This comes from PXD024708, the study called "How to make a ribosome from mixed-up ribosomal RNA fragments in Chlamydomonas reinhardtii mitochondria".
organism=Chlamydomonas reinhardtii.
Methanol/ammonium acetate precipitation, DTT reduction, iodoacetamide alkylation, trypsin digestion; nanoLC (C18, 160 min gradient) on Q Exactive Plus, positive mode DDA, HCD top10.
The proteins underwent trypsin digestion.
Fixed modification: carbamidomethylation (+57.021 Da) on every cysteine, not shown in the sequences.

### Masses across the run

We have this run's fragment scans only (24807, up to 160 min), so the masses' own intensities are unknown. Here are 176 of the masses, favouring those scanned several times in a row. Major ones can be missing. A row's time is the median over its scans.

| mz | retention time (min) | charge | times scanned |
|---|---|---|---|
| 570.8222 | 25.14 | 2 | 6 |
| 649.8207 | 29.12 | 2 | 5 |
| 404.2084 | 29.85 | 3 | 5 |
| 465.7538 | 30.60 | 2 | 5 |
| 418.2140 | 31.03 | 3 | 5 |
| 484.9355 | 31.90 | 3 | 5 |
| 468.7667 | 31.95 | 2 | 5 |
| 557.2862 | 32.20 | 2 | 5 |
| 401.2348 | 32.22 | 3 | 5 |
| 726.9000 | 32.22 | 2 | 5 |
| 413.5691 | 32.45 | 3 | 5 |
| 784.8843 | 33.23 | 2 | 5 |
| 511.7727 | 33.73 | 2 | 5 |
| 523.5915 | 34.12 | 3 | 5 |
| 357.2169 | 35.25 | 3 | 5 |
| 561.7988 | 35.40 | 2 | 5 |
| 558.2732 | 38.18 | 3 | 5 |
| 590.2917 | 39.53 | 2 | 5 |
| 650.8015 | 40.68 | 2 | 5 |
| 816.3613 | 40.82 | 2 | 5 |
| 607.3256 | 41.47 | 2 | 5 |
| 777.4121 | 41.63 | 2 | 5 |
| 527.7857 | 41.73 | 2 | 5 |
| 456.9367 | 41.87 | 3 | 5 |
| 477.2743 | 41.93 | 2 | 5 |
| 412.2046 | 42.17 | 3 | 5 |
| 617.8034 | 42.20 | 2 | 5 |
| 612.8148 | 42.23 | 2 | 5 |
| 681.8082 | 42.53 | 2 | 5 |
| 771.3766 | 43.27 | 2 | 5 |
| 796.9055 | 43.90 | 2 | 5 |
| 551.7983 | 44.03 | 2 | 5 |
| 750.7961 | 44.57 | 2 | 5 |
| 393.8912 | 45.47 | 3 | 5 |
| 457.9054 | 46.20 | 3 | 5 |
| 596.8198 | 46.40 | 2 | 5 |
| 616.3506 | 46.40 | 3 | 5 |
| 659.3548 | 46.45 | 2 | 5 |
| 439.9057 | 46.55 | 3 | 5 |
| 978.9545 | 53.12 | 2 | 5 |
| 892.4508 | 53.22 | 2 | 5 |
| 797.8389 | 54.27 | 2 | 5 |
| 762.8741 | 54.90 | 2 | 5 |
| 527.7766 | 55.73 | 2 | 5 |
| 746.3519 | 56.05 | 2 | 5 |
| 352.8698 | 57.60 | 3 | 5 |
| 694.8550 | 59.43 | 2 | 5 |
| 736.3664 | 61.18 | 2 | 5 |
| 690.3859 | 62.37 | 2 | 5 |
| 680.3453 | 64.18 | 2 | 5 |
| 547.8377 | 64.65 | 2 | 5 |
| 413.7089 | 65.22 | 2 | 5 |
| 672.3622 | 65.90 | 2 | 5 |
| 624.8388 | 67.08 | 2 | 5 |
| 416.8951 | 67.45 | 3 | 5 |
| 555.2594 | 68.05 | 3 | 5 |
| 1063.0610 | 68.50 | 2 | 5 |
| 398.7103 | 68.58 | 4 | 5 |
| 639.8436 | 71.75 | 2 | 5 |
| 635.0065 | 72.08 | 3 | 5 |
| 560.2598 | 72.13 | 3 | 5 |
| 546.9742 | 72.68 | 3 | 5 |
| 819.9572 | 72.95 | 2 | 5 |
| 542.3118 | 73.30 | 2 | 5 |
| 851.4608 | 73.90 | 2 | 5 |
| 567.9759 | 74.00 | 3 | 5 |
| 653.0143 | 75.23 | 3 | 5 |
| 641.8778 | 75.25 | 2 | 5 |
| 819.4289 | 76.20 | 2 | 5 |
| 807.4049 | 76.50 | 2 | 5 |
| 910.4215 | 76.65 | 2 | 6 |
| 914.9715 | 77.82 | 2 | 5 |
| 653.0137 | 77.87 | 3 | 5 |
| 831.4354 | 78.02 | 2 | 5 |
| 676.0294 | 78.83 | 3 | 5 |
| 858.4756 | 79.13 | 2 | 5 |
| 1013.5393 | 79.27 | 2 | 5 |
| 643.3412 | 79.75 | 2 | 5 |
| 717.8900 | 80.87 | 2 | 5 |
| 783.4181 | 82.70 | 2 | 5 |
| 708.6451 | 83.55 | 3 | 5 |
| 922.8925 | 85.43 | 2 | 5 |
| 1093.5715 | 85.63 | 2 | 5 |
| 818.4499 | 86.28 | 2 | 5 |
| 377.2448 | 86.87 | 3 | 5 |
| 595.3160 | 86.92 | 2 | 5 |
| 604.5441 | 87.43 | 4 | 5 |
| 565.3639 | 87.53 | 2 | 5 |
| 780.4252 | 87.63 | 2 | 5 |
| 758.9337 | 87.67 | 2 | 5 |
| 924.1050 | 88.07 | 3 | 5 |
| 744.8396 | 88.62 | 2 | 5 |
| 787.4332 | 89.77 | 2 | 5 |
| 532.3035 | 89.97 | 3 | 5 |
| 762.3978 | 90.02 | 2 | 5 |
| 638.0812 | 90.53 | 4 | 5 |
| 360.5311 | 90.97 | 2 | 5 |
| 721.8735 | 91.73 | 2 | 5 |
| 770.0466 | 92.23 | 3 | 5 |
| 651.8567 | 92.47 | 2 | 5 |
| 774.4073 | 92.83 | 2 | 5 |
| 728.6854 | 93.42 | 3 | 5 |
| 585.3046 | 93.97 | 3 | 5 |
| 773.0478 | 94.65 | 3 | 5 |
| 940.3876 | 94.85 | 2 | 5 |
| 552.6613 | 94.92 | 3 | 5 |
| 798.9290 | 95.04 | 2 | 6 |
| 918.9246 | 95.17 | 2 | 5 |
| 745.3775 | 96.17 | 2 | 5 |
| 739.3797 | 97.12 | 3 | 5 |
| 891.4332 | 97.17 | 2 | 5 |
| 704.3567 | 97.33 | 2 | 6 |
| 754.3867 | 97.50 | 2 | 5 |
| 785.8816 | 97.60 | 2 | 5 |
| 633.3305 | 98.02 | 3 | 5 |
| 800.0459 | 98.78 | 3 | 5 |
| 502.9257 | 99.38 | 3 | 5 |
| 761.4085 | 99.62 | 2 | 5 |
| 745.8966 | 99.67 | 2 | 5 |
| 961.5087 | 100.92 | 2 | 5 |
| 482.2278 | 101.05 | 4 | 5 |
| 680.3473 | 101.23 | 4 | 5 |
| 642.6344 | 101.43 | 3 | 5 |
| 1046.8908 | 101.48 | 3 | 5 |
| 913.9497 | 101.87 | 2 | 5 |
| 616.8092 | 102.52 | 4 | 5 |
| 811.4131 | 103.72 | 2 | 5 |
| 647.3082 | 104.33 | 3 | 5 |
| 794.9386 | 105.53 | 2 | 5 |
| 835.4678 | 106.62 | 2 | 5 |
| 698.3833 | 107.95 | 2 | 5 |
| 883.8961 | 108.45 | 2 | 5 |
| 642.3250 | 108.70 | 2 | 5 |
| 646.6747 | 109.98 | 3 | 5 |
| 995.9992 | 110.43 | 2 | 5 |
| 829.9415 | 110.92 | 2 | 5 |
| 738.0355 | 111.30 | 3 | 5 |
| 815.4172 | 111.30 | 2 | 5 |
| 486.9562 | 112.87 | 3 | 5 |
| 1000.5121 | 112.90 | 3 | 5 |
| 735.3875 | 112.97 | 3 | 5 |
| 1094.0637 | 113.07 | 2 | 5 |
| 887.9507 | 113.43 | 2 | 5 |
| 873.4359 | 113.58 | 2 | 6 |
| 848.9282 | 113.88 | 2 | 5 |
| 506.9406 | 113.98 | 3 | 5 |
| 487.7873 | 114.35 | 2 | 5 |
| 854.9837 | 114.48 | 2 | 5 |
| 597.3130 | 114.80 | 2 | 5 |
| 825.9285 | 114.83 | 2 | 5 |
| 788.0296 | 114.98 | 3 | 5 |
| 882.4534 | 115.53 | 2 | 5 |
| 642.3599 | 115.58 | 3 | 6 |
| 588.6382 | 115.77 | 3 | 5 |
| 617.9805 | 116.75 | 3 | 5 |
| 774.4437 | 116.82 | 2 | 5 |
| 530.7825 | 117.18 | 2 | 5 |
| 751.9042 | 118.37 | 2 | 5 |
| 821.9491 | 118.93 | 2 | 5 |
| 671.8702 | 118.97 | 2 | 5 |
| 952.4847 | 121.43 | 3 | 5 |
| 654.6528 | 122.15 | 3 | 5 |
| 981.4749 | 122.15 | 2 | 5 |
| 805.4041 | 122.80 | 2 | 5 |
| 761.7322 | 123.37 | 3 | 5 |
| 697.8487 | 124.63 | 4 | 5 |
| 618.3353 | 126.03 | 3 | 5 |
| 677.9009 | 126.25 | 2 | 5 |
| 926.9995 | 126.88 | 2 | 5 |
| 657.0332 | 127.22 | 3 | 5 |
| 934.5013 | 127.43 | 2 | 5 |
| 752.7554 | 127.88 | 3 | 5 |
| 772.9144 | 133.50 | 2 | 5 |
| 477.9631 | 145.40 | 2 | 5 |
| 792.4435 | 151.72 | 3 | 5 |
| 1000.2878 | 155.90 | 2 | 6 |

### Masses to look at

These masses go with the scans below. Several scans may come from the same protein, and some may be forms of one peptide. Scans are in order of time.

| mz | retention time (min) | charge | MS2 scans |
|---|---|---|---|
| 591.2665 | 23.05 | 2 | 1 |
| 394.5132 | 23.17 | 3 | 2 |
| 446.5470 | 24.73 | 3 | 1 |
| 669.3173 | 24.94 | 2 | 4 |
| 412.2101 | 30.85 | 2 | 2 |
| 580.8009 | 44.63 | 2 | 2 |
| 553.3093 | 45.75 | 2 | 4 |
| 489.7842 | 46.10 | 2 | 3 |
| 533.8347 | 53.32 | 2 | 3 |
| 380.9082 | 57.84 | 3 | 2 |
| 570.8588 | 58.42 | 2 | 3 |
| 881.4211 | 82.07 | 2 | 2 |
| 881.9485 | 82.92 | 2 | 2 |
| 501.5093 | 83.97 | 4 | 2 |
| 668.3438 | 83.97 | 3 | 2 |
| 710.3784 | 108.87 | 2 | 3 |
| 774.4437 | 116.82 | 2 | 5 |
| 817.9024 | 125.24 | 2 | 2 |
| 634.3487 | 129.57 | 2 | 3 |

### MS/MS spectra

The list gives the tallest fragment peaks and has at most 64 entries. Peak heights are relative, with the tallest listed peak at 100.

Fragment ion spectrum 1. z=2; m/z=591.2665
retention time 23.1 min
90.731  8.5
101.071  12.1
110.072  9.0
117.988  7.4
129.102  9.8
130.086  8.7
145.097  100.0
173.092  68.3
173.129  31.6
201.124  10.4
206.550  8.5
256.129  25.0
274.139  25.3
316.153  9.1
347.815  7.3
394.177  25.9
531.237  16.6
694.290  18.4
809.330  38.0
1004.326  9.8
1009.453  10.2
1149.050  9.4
Possible identities:
  TATVDYHSCK 0.99
From: 60S ribosomal protein L18a (CHLRE_01g047750v5, A8HN50)
What each peak is: immonium H at 110.072, y1-H2O at 129.102, y1-NH3 at 130.086, a2 at 145.097, b2 at 173.092, int. TV-CO at 173.129, int. TV at 201.124, b3-H2O at 256.129, b3 at 274.139, int. TVD at 316.153, y3 at 394.177, y4 at 531.237, y5 at 694.290, y6 at 809.330, y8 at 1009.453

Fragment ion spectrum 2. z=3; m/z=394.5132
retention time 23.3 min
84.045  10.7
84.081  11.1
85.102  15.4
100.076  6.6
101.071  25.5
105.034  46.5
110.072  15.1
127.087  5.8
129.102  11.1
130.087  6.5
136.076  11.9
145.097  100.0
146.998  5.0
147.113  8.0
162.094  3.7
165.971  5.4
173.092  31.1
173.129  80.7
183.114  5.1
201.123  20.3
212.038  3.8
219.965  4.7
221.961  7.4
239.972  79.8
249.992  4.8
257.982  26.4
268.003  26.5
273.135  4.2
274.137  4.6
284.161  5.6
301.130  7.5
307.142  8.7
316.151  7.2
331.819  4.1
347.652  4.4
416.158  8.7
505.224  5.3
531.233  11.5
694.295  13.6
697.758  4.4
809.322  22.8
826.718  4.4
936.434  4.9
The same neutral mass as scan 1, at another charge and at about the same time. The peaks in common include that scan's b2, b3, y4, y5 and y6.
Possible identities:
  TATVDYHSCK 0.99
From: 60S ribosomal protein L18a (CHLRE_01g047750v5, A8HN50)
What each peak is: immonium K-NH3 at 84.081, immonium H at 110.072, y1-H2O at 129.102, y1-NH3 at 130.087, immonium Y at 136.076, a2 at 145.097, y1 at 147.113, b2 at 173.092, b3 at 274.137, y2 at 307.142, int. TVD at 316.151, y5++ at 347.652, int. DYH at 416.158, y8++ at 505.224, y4 at 531.233, y5 at 694.295, y6 at 809.322

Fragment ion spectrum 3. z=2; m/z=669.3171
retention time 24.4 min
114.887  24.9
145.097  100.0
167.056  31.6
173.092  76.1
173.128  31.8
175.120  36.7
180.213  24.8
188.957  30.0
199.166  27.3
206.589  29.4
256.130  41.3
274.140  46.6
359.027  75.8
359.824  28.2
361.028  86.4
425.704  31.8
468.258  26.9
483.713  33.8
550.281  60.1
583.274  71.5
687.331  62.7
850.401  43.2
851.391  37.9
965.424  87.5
Against scan 1, this peptide measures about 156.10 Da heavier. The peaks in common include scan 1's b2 and b3. Moved by the same mass: that scan's y3 to 550.281 (y4 here), y4 to 687.331 (y5 here), y5 to 850.401 (y6 here), y6 to 965.424 (y7 here).
Possible identities:
  TATVDYHSCKR 0.99
From: 60S ribosomal protein L18a (CHLRE_01g047750v5, A8HN50)
What each peak is: a2 at 145.097, b2 at 173.092, y1 at 175.120, b3-H2O at 256.130, b3 at 274.140, y6++ at 425.704, y4 at 550.281, y9++ at 583.274, y5 at 687.331, y6 at 850.401, y7 at 965.424

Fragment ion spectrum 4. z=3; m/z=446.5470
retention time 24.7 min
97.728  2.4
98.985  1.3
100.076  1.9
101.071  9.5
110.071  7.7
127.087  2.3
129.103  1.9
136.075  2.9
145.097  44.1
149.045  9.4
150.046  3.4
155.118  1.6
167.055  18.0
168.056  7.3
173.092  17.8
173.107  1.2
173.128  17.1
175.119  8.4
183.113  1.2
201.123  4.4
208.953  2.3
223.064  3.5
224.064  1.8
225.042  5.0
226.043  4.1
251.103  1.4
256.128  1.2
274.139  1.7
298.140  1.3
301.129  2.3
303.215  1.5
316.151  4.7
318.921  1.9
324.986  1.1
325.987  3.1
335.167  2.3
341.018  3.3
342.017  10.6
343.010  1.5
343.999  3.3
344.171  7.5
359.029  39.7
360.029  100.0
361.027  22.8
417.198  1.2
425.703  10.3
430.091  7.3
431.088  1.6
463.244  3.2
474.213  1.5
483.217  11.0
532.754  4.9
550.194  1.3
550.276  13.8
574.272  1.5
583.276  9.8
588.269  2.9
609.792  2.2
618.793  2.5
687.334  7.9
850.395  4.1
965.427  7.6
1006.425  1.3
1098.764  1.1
Same neutral mass as scan 3, in a different charge state and at about the same time. Recurring here: scan 3's b3, y1, y4, y5, y6, y6++, y7 and y9++.
Possible identities:
  TATVDYHSCKR 0.99
From: 60S ribosomal protein L18a (CHLRE_01g047750v5, A8HN50)
What each peak is: immonium H at 110.071, immonium Y at 136.075, a2 at 145.097, b2 at 173.092, y1 at 175.119, b3-H2O at 256.128, b3 at 274.139, int. TVD-H2O at 298.140, y2 at 303.215, int. TVD at 316.151, y5-H2O++ at 335.167, y5++ at 344.171, y6++ at 425.703, y3 at 463.244, y7-H2O++ at 474.213, y7++ at 483.217, y8++ at 532.754, y4 at 550.276, y9-H2O++ at 574.272, y9++ at 583.276, y10-H2O++ at 609.792, y10++ at 618.793, y5 at 687.334, y6 at 850.395, y7 at 965.427

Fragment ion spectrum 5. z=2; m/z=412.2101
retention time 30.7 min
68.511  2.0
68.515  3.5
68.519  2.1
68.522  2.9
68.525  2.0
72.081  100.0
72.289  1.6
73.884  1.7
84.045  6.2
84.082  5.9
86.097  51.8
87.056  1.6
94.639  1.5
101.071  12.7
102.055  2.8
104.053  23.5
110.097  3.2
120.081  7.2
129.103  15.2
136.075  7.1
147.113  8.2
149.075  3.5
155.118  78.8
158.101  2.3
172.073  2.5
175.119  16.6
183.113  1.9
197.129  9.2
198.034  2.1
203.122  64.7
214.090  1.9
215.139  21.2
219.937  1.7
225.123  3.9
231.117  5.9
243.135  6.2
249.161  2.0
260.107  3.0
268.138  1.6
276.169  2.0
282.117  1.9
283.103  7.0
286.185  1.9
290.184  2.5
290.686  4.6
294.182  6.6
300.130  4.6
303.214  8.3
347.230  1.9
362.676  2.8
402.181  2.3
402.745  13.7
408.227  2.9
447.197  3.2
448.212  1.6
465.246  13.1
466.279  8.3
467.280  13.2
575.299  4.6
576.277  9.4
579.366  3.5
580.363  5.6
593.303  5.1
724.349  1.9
Possible identities:
  VMQGNFK 0.99
From: 60S ribosomal protein L18a (CHLRE_01g047750v5, A8HN50)
What each peak is: immonium V at 72.081, immonium Q-NH3 at 84.045, immonium K-NH3 at 84.082, immonium N at 87.056, immonium Q at 101.071, immonium M at 104.053, immonium F at 120.081, y1-H2O at 129.103, y1 at 147.113, int. GN at 172.073, a2 at 203.122, b2 at 231.117, int. MQ at 260.107, y2-H2O at 276.169, y2 at 294.182, int. QGN at 300.130, y6++ at 362.676, y3 at 408.227, int. QGNF at 447.197, y4 at 465.246, y5-NH3 at 576.277, y5 at 593.303, y6 at 724.349

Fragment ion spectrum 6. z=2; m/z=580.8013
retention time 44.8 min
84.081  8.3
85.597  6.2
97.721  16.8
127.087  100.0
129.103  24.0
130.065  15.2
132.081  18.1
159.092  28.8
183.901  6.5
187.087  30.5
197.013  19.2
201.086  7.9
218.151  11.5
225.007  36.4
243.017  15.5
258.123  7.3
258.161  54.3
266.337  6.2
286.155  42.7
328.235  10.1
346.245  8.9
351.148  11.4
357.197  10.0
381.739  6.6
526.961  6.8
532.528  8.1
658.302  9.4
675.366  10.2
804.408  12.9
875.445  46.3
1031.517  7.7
Possible identities:
  VWAEDDVKAK 0.99
From: 60S ribosomal protein L18a (CHLRE_01g047750v5, A8HN50)
What each peak is: immonium K-NH3 at 84.081, y1-H2O at 129.103, immonium W at 159.092, y2 at 218.151, a2 at 258.161, b2 at 286.155, y3-H2O at 328.235, y3 at 346.245, y6 at 675.366, y7 at 804.408, y8 at 875.445

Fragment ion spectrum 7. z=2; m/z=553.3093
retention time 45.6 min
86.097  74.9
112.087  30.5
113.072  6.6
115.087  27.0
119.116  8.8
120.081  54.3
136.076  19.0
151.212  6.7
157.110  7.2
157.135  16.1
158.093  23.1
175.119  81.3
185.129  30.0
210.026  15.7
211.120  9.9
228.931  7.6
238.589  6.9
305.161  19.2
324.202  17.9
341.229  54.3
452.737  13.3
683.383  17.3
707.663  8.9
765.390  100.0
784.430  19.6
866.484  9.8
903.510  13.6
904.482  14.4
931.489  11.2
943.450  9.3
Possible identities:
  LARPSSATFR 0.99
From: 60S ribosomal protein L18a (CHLRE_01g047750v5, A8HN50)
What each peak is: immonium L/I at 86.097, immonium R-NH3 at 112.087, immonium F at 120.081, y1-H2O at 157.110, a2 at 157.135, y1-NH3 at 158.093, y1 at 175.119, b2 at 185.129, y2-NH3 at 305.161, b3-NH3 at 324.202, b3 at 341.229, y8-NH3++ at 452.737, b7 at 683.383, y7 at 765.390, b8 at 784.430, a9 at 903.510, b9 at 931.489

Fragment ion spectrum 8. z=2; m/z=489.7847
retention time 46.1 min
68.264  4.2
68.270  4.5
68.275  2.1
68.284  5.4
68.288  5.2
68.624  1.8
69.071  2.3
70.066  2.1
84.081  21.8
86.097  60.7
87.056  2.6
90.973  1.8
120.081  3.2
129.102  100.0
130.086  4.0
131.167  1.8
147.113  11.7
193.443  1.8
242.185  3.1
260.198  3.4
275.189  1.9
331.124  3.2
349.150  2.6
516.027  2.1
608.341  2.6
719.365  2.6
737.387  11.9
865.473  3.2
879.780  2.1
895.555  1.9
Possible identities:
  IKESNFLK 0.90
From: Large ribosomal subunit protein mL54 (CHLRE_12g546000v5, A8IY84)
What each peak is: immonium K-NH3 at 84.081, immonium L/I at 86.097, immonium N at 87.056, immonium F at 120.081, y1-H2O at 129.102, y1-NH3 at 130.086, y1 at 147.113, b2 at 242.185, y2 at 260.198, int. ESN at 331.124, int. SNF at 349.150, y5 at 608.341, b6 at 719.365, y6 at 737.387, y7 at 865.473

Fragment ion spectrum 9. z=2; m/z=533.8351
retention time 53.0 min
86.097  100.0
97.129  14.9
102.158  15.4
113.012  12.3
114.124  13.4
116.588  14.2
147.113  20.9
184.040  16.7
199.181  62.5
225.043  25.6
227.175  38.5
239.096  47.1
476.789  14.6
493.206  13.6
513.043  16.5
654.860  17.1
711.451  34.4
Possible identities:
  LLEPRPTIK 0.45
From: Large ribosomal subunit protein mL54 (CHLRE_12g546000v5, A8IY84), if the peptide is right
What each peak is: immonium L/I at 86.097, y1 at 147.113, a2 at 199.181, b2 at 227.175, y6 at 711.451

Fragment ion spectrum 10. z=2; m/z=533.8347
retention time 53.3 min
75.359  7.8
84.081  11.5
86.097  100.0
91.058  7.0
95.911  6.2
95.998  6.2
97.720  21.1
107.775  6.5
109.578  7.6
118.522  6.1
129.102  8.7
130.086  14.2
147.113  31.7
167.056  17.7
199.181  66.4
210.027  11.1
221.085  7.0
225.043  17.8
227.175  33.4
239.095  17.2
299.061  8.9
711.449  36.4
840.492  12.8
Possible identities:
  LLEPRPTIK 0.75
From: Large ribosomal subunit protein mL54 (CHLRE_12g546000v5, A8IY84), if the peptide is right
What each peak is: immonium K-NH3 at 84.081, immonium L/I at 86.097, y1-H2O at 129.102, y1-NH3 at 130.086, y1 at 147.113, a2 at 199.181, b2 at 227.175, y6 at 711.449, y7 at 840.492

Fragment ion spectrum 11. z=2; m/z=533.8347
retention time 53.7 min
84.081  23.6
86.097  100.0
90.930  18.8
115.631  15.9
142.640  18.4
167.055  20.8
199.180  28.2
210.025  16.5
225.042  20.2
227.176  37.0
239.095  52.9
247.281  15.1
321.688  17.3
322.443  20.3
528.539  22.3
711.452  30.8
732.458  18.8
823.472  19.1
Possible identities:
  LLEPRPTIK 0.45
From: Large ribosomal subunit protein mL54 (CHLRE_12g546000v5, A8IY84), if the peptide is right
What each peak is: immonium K-NH3 at 84.081, immonium L/I at 86.097, a2 at 199.180, b2 at 227.176, y6 at 711.452, y7-NH3 at 823.472

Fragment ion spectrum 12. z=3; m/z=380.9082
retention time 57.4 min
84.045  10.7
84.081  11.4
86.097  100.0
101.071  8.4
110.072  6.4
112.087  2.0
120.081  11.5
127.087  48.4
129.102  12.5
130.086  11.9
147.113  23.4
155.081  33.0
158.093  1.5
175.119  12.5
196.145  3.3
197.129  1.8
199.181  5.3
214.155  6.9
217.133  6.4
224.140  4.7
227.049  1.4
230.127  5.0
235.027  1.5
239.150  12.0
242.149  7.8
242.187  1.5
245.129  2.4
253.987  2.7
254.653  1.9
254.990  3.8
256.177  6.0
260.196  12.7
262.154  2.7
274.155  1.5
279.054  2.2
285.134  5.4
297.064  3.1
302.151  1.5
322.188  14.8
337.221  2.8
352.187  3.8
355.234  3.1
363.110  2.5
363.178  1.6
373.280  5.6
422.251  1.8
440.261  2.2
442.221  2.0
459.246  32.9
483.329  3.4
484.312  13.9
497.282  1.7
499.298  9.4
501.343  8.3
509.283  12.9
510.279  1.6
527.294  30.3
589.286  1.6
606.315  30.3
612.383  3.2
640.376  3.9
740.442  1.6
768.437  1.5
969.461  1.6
Possible identities:
  VRPSSIQIIK 0.99
From: 60S ribosomal protein L18a (CHLRE_01g047750v5, A8HN50)
What each peak is: immonium Q-NH3 at 84.045, immonium K-NH3 at 84.081, immonium L/I at 86.097, immonium Q at 101.071, immonium R-NH3 at 112.087, b2-NH3++ at 120.081, y1-H2O at 129.102, y1-NH3 at 130.086, y1 at 147.113, int. IQ-CO at 214.155, b2-NH3 at 239.150, int. IQ at 242.149, y2-H2O at 242.187, b2 at 256.177, y2 at 260.196, int. IQI at 355.234, y3 at 373.280, b4-H2O at 422.251, b4 at 440.261, y4-H2O at 483.329, y4-NH3 at 484.312, a5 at 499.298, y4 at 501.343, b5-H2O at 509.283, b5 at 527.294, a6 at 612.383, b6 at 640.376, a7 at 740.442, b7 at 768.437

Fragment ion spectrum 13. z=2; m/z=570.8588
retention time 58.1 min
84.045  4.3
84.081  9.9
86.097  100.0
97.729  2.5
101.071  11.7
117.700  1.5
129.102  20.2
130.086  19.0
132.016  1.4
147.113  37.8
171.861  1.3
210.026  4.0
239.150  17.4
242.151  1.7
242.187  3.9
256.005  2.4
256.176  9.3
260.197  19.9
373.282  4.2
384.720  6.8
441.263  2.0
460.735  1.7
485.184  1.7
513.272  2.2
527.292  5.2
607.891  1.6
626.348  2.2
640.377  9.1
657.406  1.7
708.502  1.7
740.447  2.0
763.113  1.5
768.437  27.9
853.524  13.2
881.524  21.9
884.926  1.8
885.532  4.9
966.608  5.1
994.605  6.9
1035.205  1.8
The same neutral mass as scan 12, at another charge. The peaks in common include scan 12's b2, b5, b6, b7, y1, y2 and y3.
Possible identities:
  VRPSSIQIIK 0.99
From: 60S ribosomal protein L18a (CHLRE_01g047750v5, A8HN50)
What each peak is: immonium Q-NH3 at 84.045, immonium K-NH3 at 84.081, immonium L/I at 86.097, immonium Q at 101.071, y1-H2O at 129.102, y1-NH3 at 130.086, y1 at 147.113, b2-NH3 at 239.150, int. IQ at 242.151, y2-H2O at 242.187, b2 at 256.176, y2 at 260.197, y3 at 373.282, b7++ at 384.720, b8++ at 441.263, b5 at 527.292, int. PSSIQI at 626.348, b6 at 640.377, b7 at 768.437, a8 at 853.524, b8 at 881.524, y8 at 885.532, a9 at 966.608, b9 at 994.605

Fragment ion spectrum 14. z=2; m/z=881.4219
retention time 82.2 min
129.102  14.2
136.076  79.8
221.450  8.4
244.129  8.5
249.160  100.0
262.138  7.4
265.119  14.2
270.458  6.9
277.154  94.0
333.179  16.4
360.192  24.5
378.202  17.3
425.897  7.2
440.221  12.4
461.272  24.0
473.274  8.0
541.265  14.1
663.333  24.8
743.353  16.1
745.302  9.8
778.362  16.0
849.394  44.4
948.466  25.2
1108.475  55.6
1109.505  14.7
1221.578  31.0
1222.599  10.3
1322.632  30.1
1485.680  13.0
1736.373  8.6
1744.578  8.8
Possible identities:
  YLYTLCVADSDKADK 0.99
From: 60S ribosomal protein L38 (CHLRE_07g325746v5, Q8GUQ9)
What each peak is: y1-H2O at 129.102, immonium Y at 136.076, y2-H2O at 244.129, a2 at 249.160, y2 at 262.138, int. YT at 265.119, b2 at 277.154, y3 at 333.179, int. LYT-H2O at 360.192, int. LYT at 378.202, b3 at 440.221, y4 at 461.272, b4 at 541.265, y6 at 663.333, y13++ at 743.353, y7 at 778.362, y8 at 849.394, y9 at 948.466, y10 at 1108.475, y11 at 1221.578, y12 at 1322.632, y13 at 1485.680

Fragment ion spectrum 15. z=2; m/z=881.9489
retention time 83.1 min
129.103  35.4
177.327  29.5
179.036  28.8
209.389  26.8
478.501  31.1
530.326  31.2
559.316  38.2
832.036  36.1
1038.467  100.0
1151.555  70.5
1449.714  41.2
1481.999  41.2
Possible identities:
  KANGQIIACNEIFER 0.60
From: 60S ribosomal protein L18a (CHLRE_01g047750v5, A8HN50), if the peptide is right
What each peak is: y8 at 1038.467, y9 at 1151.555, y12 at 1449.714

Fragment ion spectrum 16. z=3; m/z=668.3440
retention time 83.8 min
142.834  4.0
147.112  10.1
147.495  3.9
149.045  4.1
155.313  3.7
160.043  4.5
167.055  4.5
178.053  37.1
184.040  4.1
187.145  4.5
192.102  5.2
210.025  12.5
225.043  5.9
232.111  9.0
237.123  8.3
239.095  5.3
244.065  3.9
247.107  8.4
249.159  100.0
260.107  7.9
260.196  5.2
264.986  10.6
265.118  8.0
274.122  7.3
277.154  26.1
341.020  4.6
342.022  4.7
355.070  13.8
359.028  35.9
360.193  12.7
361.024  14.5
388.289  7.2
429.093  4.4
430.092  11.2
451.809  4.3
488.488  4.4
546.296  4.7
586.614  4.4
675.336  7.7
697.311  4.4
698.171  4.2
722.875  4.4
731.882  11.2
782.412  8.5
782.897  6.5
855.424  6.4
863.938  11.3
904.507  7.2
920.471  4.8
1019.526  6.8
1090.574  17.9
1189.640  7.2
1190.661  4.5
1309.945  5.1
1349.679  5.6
Relative to scan 14, this peptide measures about 241.18 Da heavier. Recurring here: that scan's b2. Shifted by that mass: that scan's y6 to 904.507 (y8 here), y7 to 1019.526 (y9 here), y8 to 1090.574 (y10 here), y9 to 1189.640 (y11 here), y10 to 1349.679 (y12 here).
Possible identities:
  YLYTLCVADSDKADKLK 0.99
From: 60S ribosomal protein L38 (CHLRE_07g325746v5, Q8GUQ9)
What each peak is: y1 at 147.112, int. CV-CO at 232.111, int. YT-CO at 237.123, int. YT-H2O at 247.107, a2 at 249.159, int. CV at 260.107, y2 at 260.196, int. YT at 265.118, int. LC at 274.122, b2 at 277.154, y3 at 388.289, y12++ at 675.336, y13-H2O++ at 722.875, y13++ at 731.882, y14++ at 782.412, y15-NH3++ at 855.424, y15++ at 863.938, y8 at 904.507, y16++ at 920.471, y9 at 1019.526, y10 at 1090.574, y11 at 1189.640, y12 at 1349.679

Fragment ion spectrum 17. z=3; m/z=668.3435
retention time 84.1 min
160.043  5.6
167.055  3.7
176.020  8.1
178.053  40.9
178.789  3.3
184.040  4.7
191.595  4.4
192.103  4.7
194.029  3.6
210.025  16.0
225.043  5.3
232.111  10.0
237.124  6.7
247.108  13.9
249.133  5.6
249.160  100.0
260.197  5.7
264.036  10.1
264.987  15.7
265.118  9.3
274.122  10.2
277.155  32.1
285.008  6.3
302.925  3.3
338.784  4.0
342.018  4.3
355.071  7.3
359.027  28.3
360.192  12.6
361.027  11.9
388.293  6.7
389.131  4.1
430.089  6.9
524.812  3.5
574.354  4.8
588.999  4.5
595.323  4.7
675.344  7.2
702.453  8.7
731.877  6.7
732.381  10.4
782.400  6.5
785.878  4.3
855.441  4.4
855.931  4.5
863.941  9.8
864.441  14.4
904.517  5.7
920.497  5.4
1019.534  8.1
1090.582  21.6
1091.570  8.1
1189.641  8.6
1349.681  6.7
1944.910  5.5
The same precursor as scan 16 and at about the same time. Shared peaks include scan 16's y9, y10, y11, y12, y12++, y13++, y14++ and y15++.
Possible identities:
  YLYTLCVADSDKADKLK 0.99
From: 60S ribosomal protein L38 (CHLRE_07g325746v5, Q8GUQ9)
What each peak is: int. YT-CO at 237.124, int. YT-H2O at 247.108, a2 at 249.160, y2 at 260.197, int. YT at 265.118, int. LC at 274.122, b2 at 277.155, y3 at 388.293, int. ADSD at 389.131, y5 at 574.354, y11++ at 595.323, y12++ at 675.344, y6 at 702.453, y13++ at 731.877, y13++ isotope at 732.381, y14++ at 782.400, y15-NH3++ at 855.441, y15++ at 863.941, y15++ isotope at 864.441, y8 at 904.517, y16++ at 920.497, y9 at 1019.534, y10 at 1090.582, y11 at 1189.641, y12 at 1349.681

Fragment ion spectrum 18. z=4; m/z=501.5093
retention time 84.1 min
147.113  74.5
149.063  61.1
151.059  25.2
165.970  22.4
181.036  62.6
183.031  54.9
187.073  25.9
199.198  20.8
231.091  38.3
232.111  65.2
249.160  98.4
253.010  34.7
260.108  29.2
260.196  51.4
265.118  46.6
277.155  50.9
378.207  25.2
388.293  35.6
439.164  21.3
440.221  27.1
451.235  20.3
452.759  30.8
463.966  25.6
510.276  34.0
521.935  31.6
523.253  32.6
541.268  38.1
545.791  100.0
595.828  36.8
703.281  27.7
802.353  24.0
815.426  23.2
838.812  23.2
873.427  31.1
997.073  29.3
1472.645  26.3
Same neutral mass as scan 17, at another charge and at about the same time. Shared peaks include scan 17's b2, y2 and y3.
Possible identities:
  YLYTLCVADSDKADKLK 0.99
From: 60S ribosomal protein L38 (CHLRE_07g325746v5, Q8GUQ9)
What each peak is: y1 at 147.113, int. AD at 187.073, int. CV-CO at 232.111, a2 at 249.160, int. CV at 260.108, y2 at 260.196, int. YT at 265.118, b2 at 277.155, y3 at 388.293, b3 at 440.221, y8++ at 452.759, y9++ at 510.276, y14+++ at 521.935, b4-H2O at 523.253, b4 at 541.268, y10++ at 545.791

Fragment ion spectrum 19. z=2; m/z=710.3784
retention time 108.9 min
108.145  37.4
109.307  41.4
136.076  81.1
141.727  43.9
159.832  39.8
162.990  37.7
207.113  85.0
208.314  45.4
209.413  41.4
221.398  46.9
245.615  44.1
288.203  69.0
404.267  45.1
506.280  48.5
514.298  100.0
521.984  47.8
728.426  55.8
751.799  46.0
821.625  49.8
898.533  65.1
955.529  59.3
Possible identities:
  AYTEGGLTIPELR 0.90
From: Large ribosomal subunit protein mL54 (CHLRE_12g546000v5, A8IY84)
What each peak is: immonium Y at 136.076, a2 at 207.113, y2 at 288.203, y4 at 514.298, y6 at 728.426, y8 at 898.533

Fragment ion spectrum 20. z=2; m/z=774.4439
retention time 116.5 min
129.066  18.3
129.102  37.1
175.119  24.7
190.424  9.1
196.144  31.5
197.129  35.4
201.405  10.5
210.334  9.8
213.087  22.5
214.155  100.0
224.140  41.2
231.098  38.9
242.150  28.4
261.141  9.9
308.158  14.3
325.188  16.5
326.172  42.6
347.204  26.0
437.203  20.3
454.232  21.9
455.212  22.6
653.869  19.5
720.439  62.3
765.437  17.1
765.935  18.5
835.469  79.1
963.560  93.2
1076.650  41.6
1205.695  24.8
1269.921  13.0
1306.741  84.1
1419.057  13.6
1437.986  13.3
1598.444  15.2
Possible identities:
  QITEIKDFLLTAR 0.99
From: 60S ribosomal protein L38 (CHLRE_07g325746v5, Q8GUQ9)
What each peak is: y1 at 175.119, int. TE-H2O at 213.087, a2 at 214.155, b2-H2O at 224.140, int. TE at 231.098, b2 at 242.150, b3-H2O at 325.188, b3-NH3 at 326.172, y3 at 347.204, b4-H2O at 454.232, b4-NH3 at 455.212, y11++ at 653.869, y6 at 720.439, p-H2O++ at 765.437, p-NH3++ at 765.935, y7 at 835.469, y8 at 963.560, y9 at 1076.650, y10 at 1205.695, y11 at 1306.741

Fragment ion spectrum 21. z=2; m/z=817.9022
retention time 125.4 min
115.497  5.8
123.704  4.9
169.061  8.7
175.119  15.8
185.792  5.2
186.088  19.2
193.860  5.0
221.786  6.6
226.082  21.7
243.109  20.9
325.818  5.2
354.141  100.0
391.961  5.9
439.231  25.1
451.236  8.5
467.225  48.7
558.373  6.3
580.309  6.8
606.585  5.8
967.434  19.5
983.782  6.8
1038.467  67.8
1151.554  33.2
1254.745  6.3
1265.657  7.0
Possible identities:
  ANGQIIACNEIFER 0.98
From: 60S ribosomal protein L18a (CHLRE_01g047750v5, A8HN50)
What each peak is: b2-NH3 at 169.061, y1 at 175.119, b2 at 186.088, b3-NH3 at 226.082, b3 at 243.109, b4-NH3 at 354.141, y3 at 451.236, b5-NH3 at 467.225, b6-NH3 at 580.309, y7 at 967.434, y8 at 1038.467, y9 at 1151.554

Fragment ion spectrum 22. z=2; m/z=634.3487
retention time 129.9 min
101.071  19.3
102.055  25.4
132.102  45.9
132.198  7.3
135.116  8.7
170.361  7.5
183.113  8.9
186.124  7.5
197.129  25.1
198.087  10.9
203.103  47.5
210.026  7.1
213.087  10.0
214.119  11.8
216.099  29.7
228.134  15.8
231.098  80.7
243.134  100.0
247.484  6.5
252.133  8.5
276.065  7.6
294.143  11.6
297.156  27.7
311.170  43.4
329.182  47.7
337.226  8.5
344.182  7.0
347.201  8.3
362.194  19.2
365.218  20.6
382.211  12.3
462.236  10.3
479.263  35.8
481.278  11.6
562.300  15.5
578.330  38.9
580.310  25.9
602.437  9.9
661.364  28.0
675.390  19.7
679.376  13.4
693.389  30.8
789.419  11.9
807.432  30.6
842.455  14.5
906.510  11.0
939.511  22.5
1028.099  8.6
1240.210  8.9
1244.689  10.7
Possible identities:
  QSLPPGLNVTEL 0.99
From: 60S ribosomal protein L38 (CHLRE_07g325746v5, Q8GUQ9)
What each peak is: a1 at 101.071, immonium E at 102.055, y1 at 132.102, int. NV-CO at 186.124, b2-H2O at 198.087, int. TE-CO at 203.103, int. TE-H2O at 213.087, int. NV at 214.119, b2 at 216.099, int. LN at 228.134, int. TE at 231.098, y2-H2O at 243.134, int. PPG at 252.133, b3-H2O at 311.170, b3 at 329.182, y3-H2O at 344.182, y3 at 362.194, int. LPPG at 365.218, int. PGLN at 382.211, int. PPGLN at 479.263, int. PGLNV at 481.278, b6-H2O at 562.300, int. PPGLNV at 578.330, b6 at 580.310, b7-H2O at 675.390, b7 at 693.389, b8-H2O at 789.419, b8 at 807.432, y8 at 842.455, b9 at 906.510, y9 at 939.511

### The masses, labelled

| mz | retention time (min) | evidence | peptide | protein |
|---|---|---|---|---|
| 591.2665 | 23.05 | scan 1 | TATVDYHSCK | 60S ribosomal protein L18a (A8HN50) |
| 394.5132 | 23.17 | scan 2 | TATVDYHSCK | 60S ribosomal protein L18a (A8HN50) |
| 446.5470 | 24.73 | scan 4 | TATVDYHSCKR | 60S ribosomal protein L18a (A8HN50) |
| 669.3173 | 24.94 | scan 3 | TATVDYHSCKR | 60S ribosomal protein L18a (A8HN50) |
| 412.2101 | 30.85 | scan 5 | VMQGNFK | 60S ribosomal protein L18a (A8HN50) |
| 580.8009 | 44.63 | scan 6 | VWAEDDVKAK | 60S ribosomal protein L18a (A8HN50) |
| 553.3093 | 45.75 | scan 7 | LARPSSATFR | 60S ribosomal protein L18a (A8HN50) |
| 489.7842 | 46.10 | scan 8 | IKESNFLK | Large ribosomal subunit protein mL54 (A8IY84) |
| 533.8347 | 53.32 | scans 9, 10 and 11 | LLEPRPTIK (uncertain) | Large ribosomal subunit protein mL54 (A8IY84), if the peptide is right |
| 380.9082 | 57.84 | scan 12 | VRPSSIQIIK | 60S ribosomal protein L18a (A8HN50) |
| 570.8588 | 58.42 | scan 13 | VRPSSIQIIK | 60S ribosomal protein L18a (A8HN50) |
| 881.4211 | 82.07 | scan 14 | YLYTLCVADSDKADK | 60S ribosomal protein L38 (Q8GUQ9) |
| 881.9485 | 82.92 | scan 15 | KANGQIIACNEIFER (uncertain) | 60S ribosomal protein L18a (A8HN50), if the peptide is right |
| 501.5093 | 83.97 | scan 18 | YLYTLCVADSDKADKLK | 60S ribosomal protein L38 (Q8GUQ9) |
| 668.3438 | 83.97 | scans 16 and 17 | YLYTLCVADSDKADKLK | 60S ribosomal protein L38 (Q8GUQ9) |
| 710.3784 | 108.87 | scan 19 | AYTEGGLTIPELR | Large ribosomal subunit protein mL54 (A8IY84) |
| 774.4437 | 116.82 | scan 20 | QITEIKDFLLTAR | 60S ribosomal protein L38 (Q8GUQ9) |
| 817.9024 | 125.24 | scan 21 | ANGQIIACNEIFER | 60S ribosomal protein L18a (A8HN50) |
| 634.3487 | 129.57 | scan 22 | QSLPPGLNVTEL | 60S ribosomal protein L38 (Q8GUQ9) |

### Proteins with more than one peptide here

- Scans 1, 2, 3, 4, 5, 6, 7, 12, 13 and 21: 7 peptides of 60S ribosomal protein L18a (CHLRE_01g047750v5, A8HN50). These scans cover residues 2-8, 34-43, 59-72, 121-141 and 160-169 of its 182 residues. Scan 15 may belong here too.
- Scans 8 and 19: 2 peptides of Large ribosomal subunit protein mL54 (CHLRE_12g546000v5, A8IY84). These scans cover residues 94-106 and 117-124 of its 127 residues. Scans 9, 10 and 11 may belong here too.
- Scans 14, 16, 17, 18, 20 and 22: 4 peptides of 60S ribosomal protein L38 (CHLRE_07g325746v5, Q8GUQ9). These scans cover residues 4-16 and 41-69 of its 69 residues.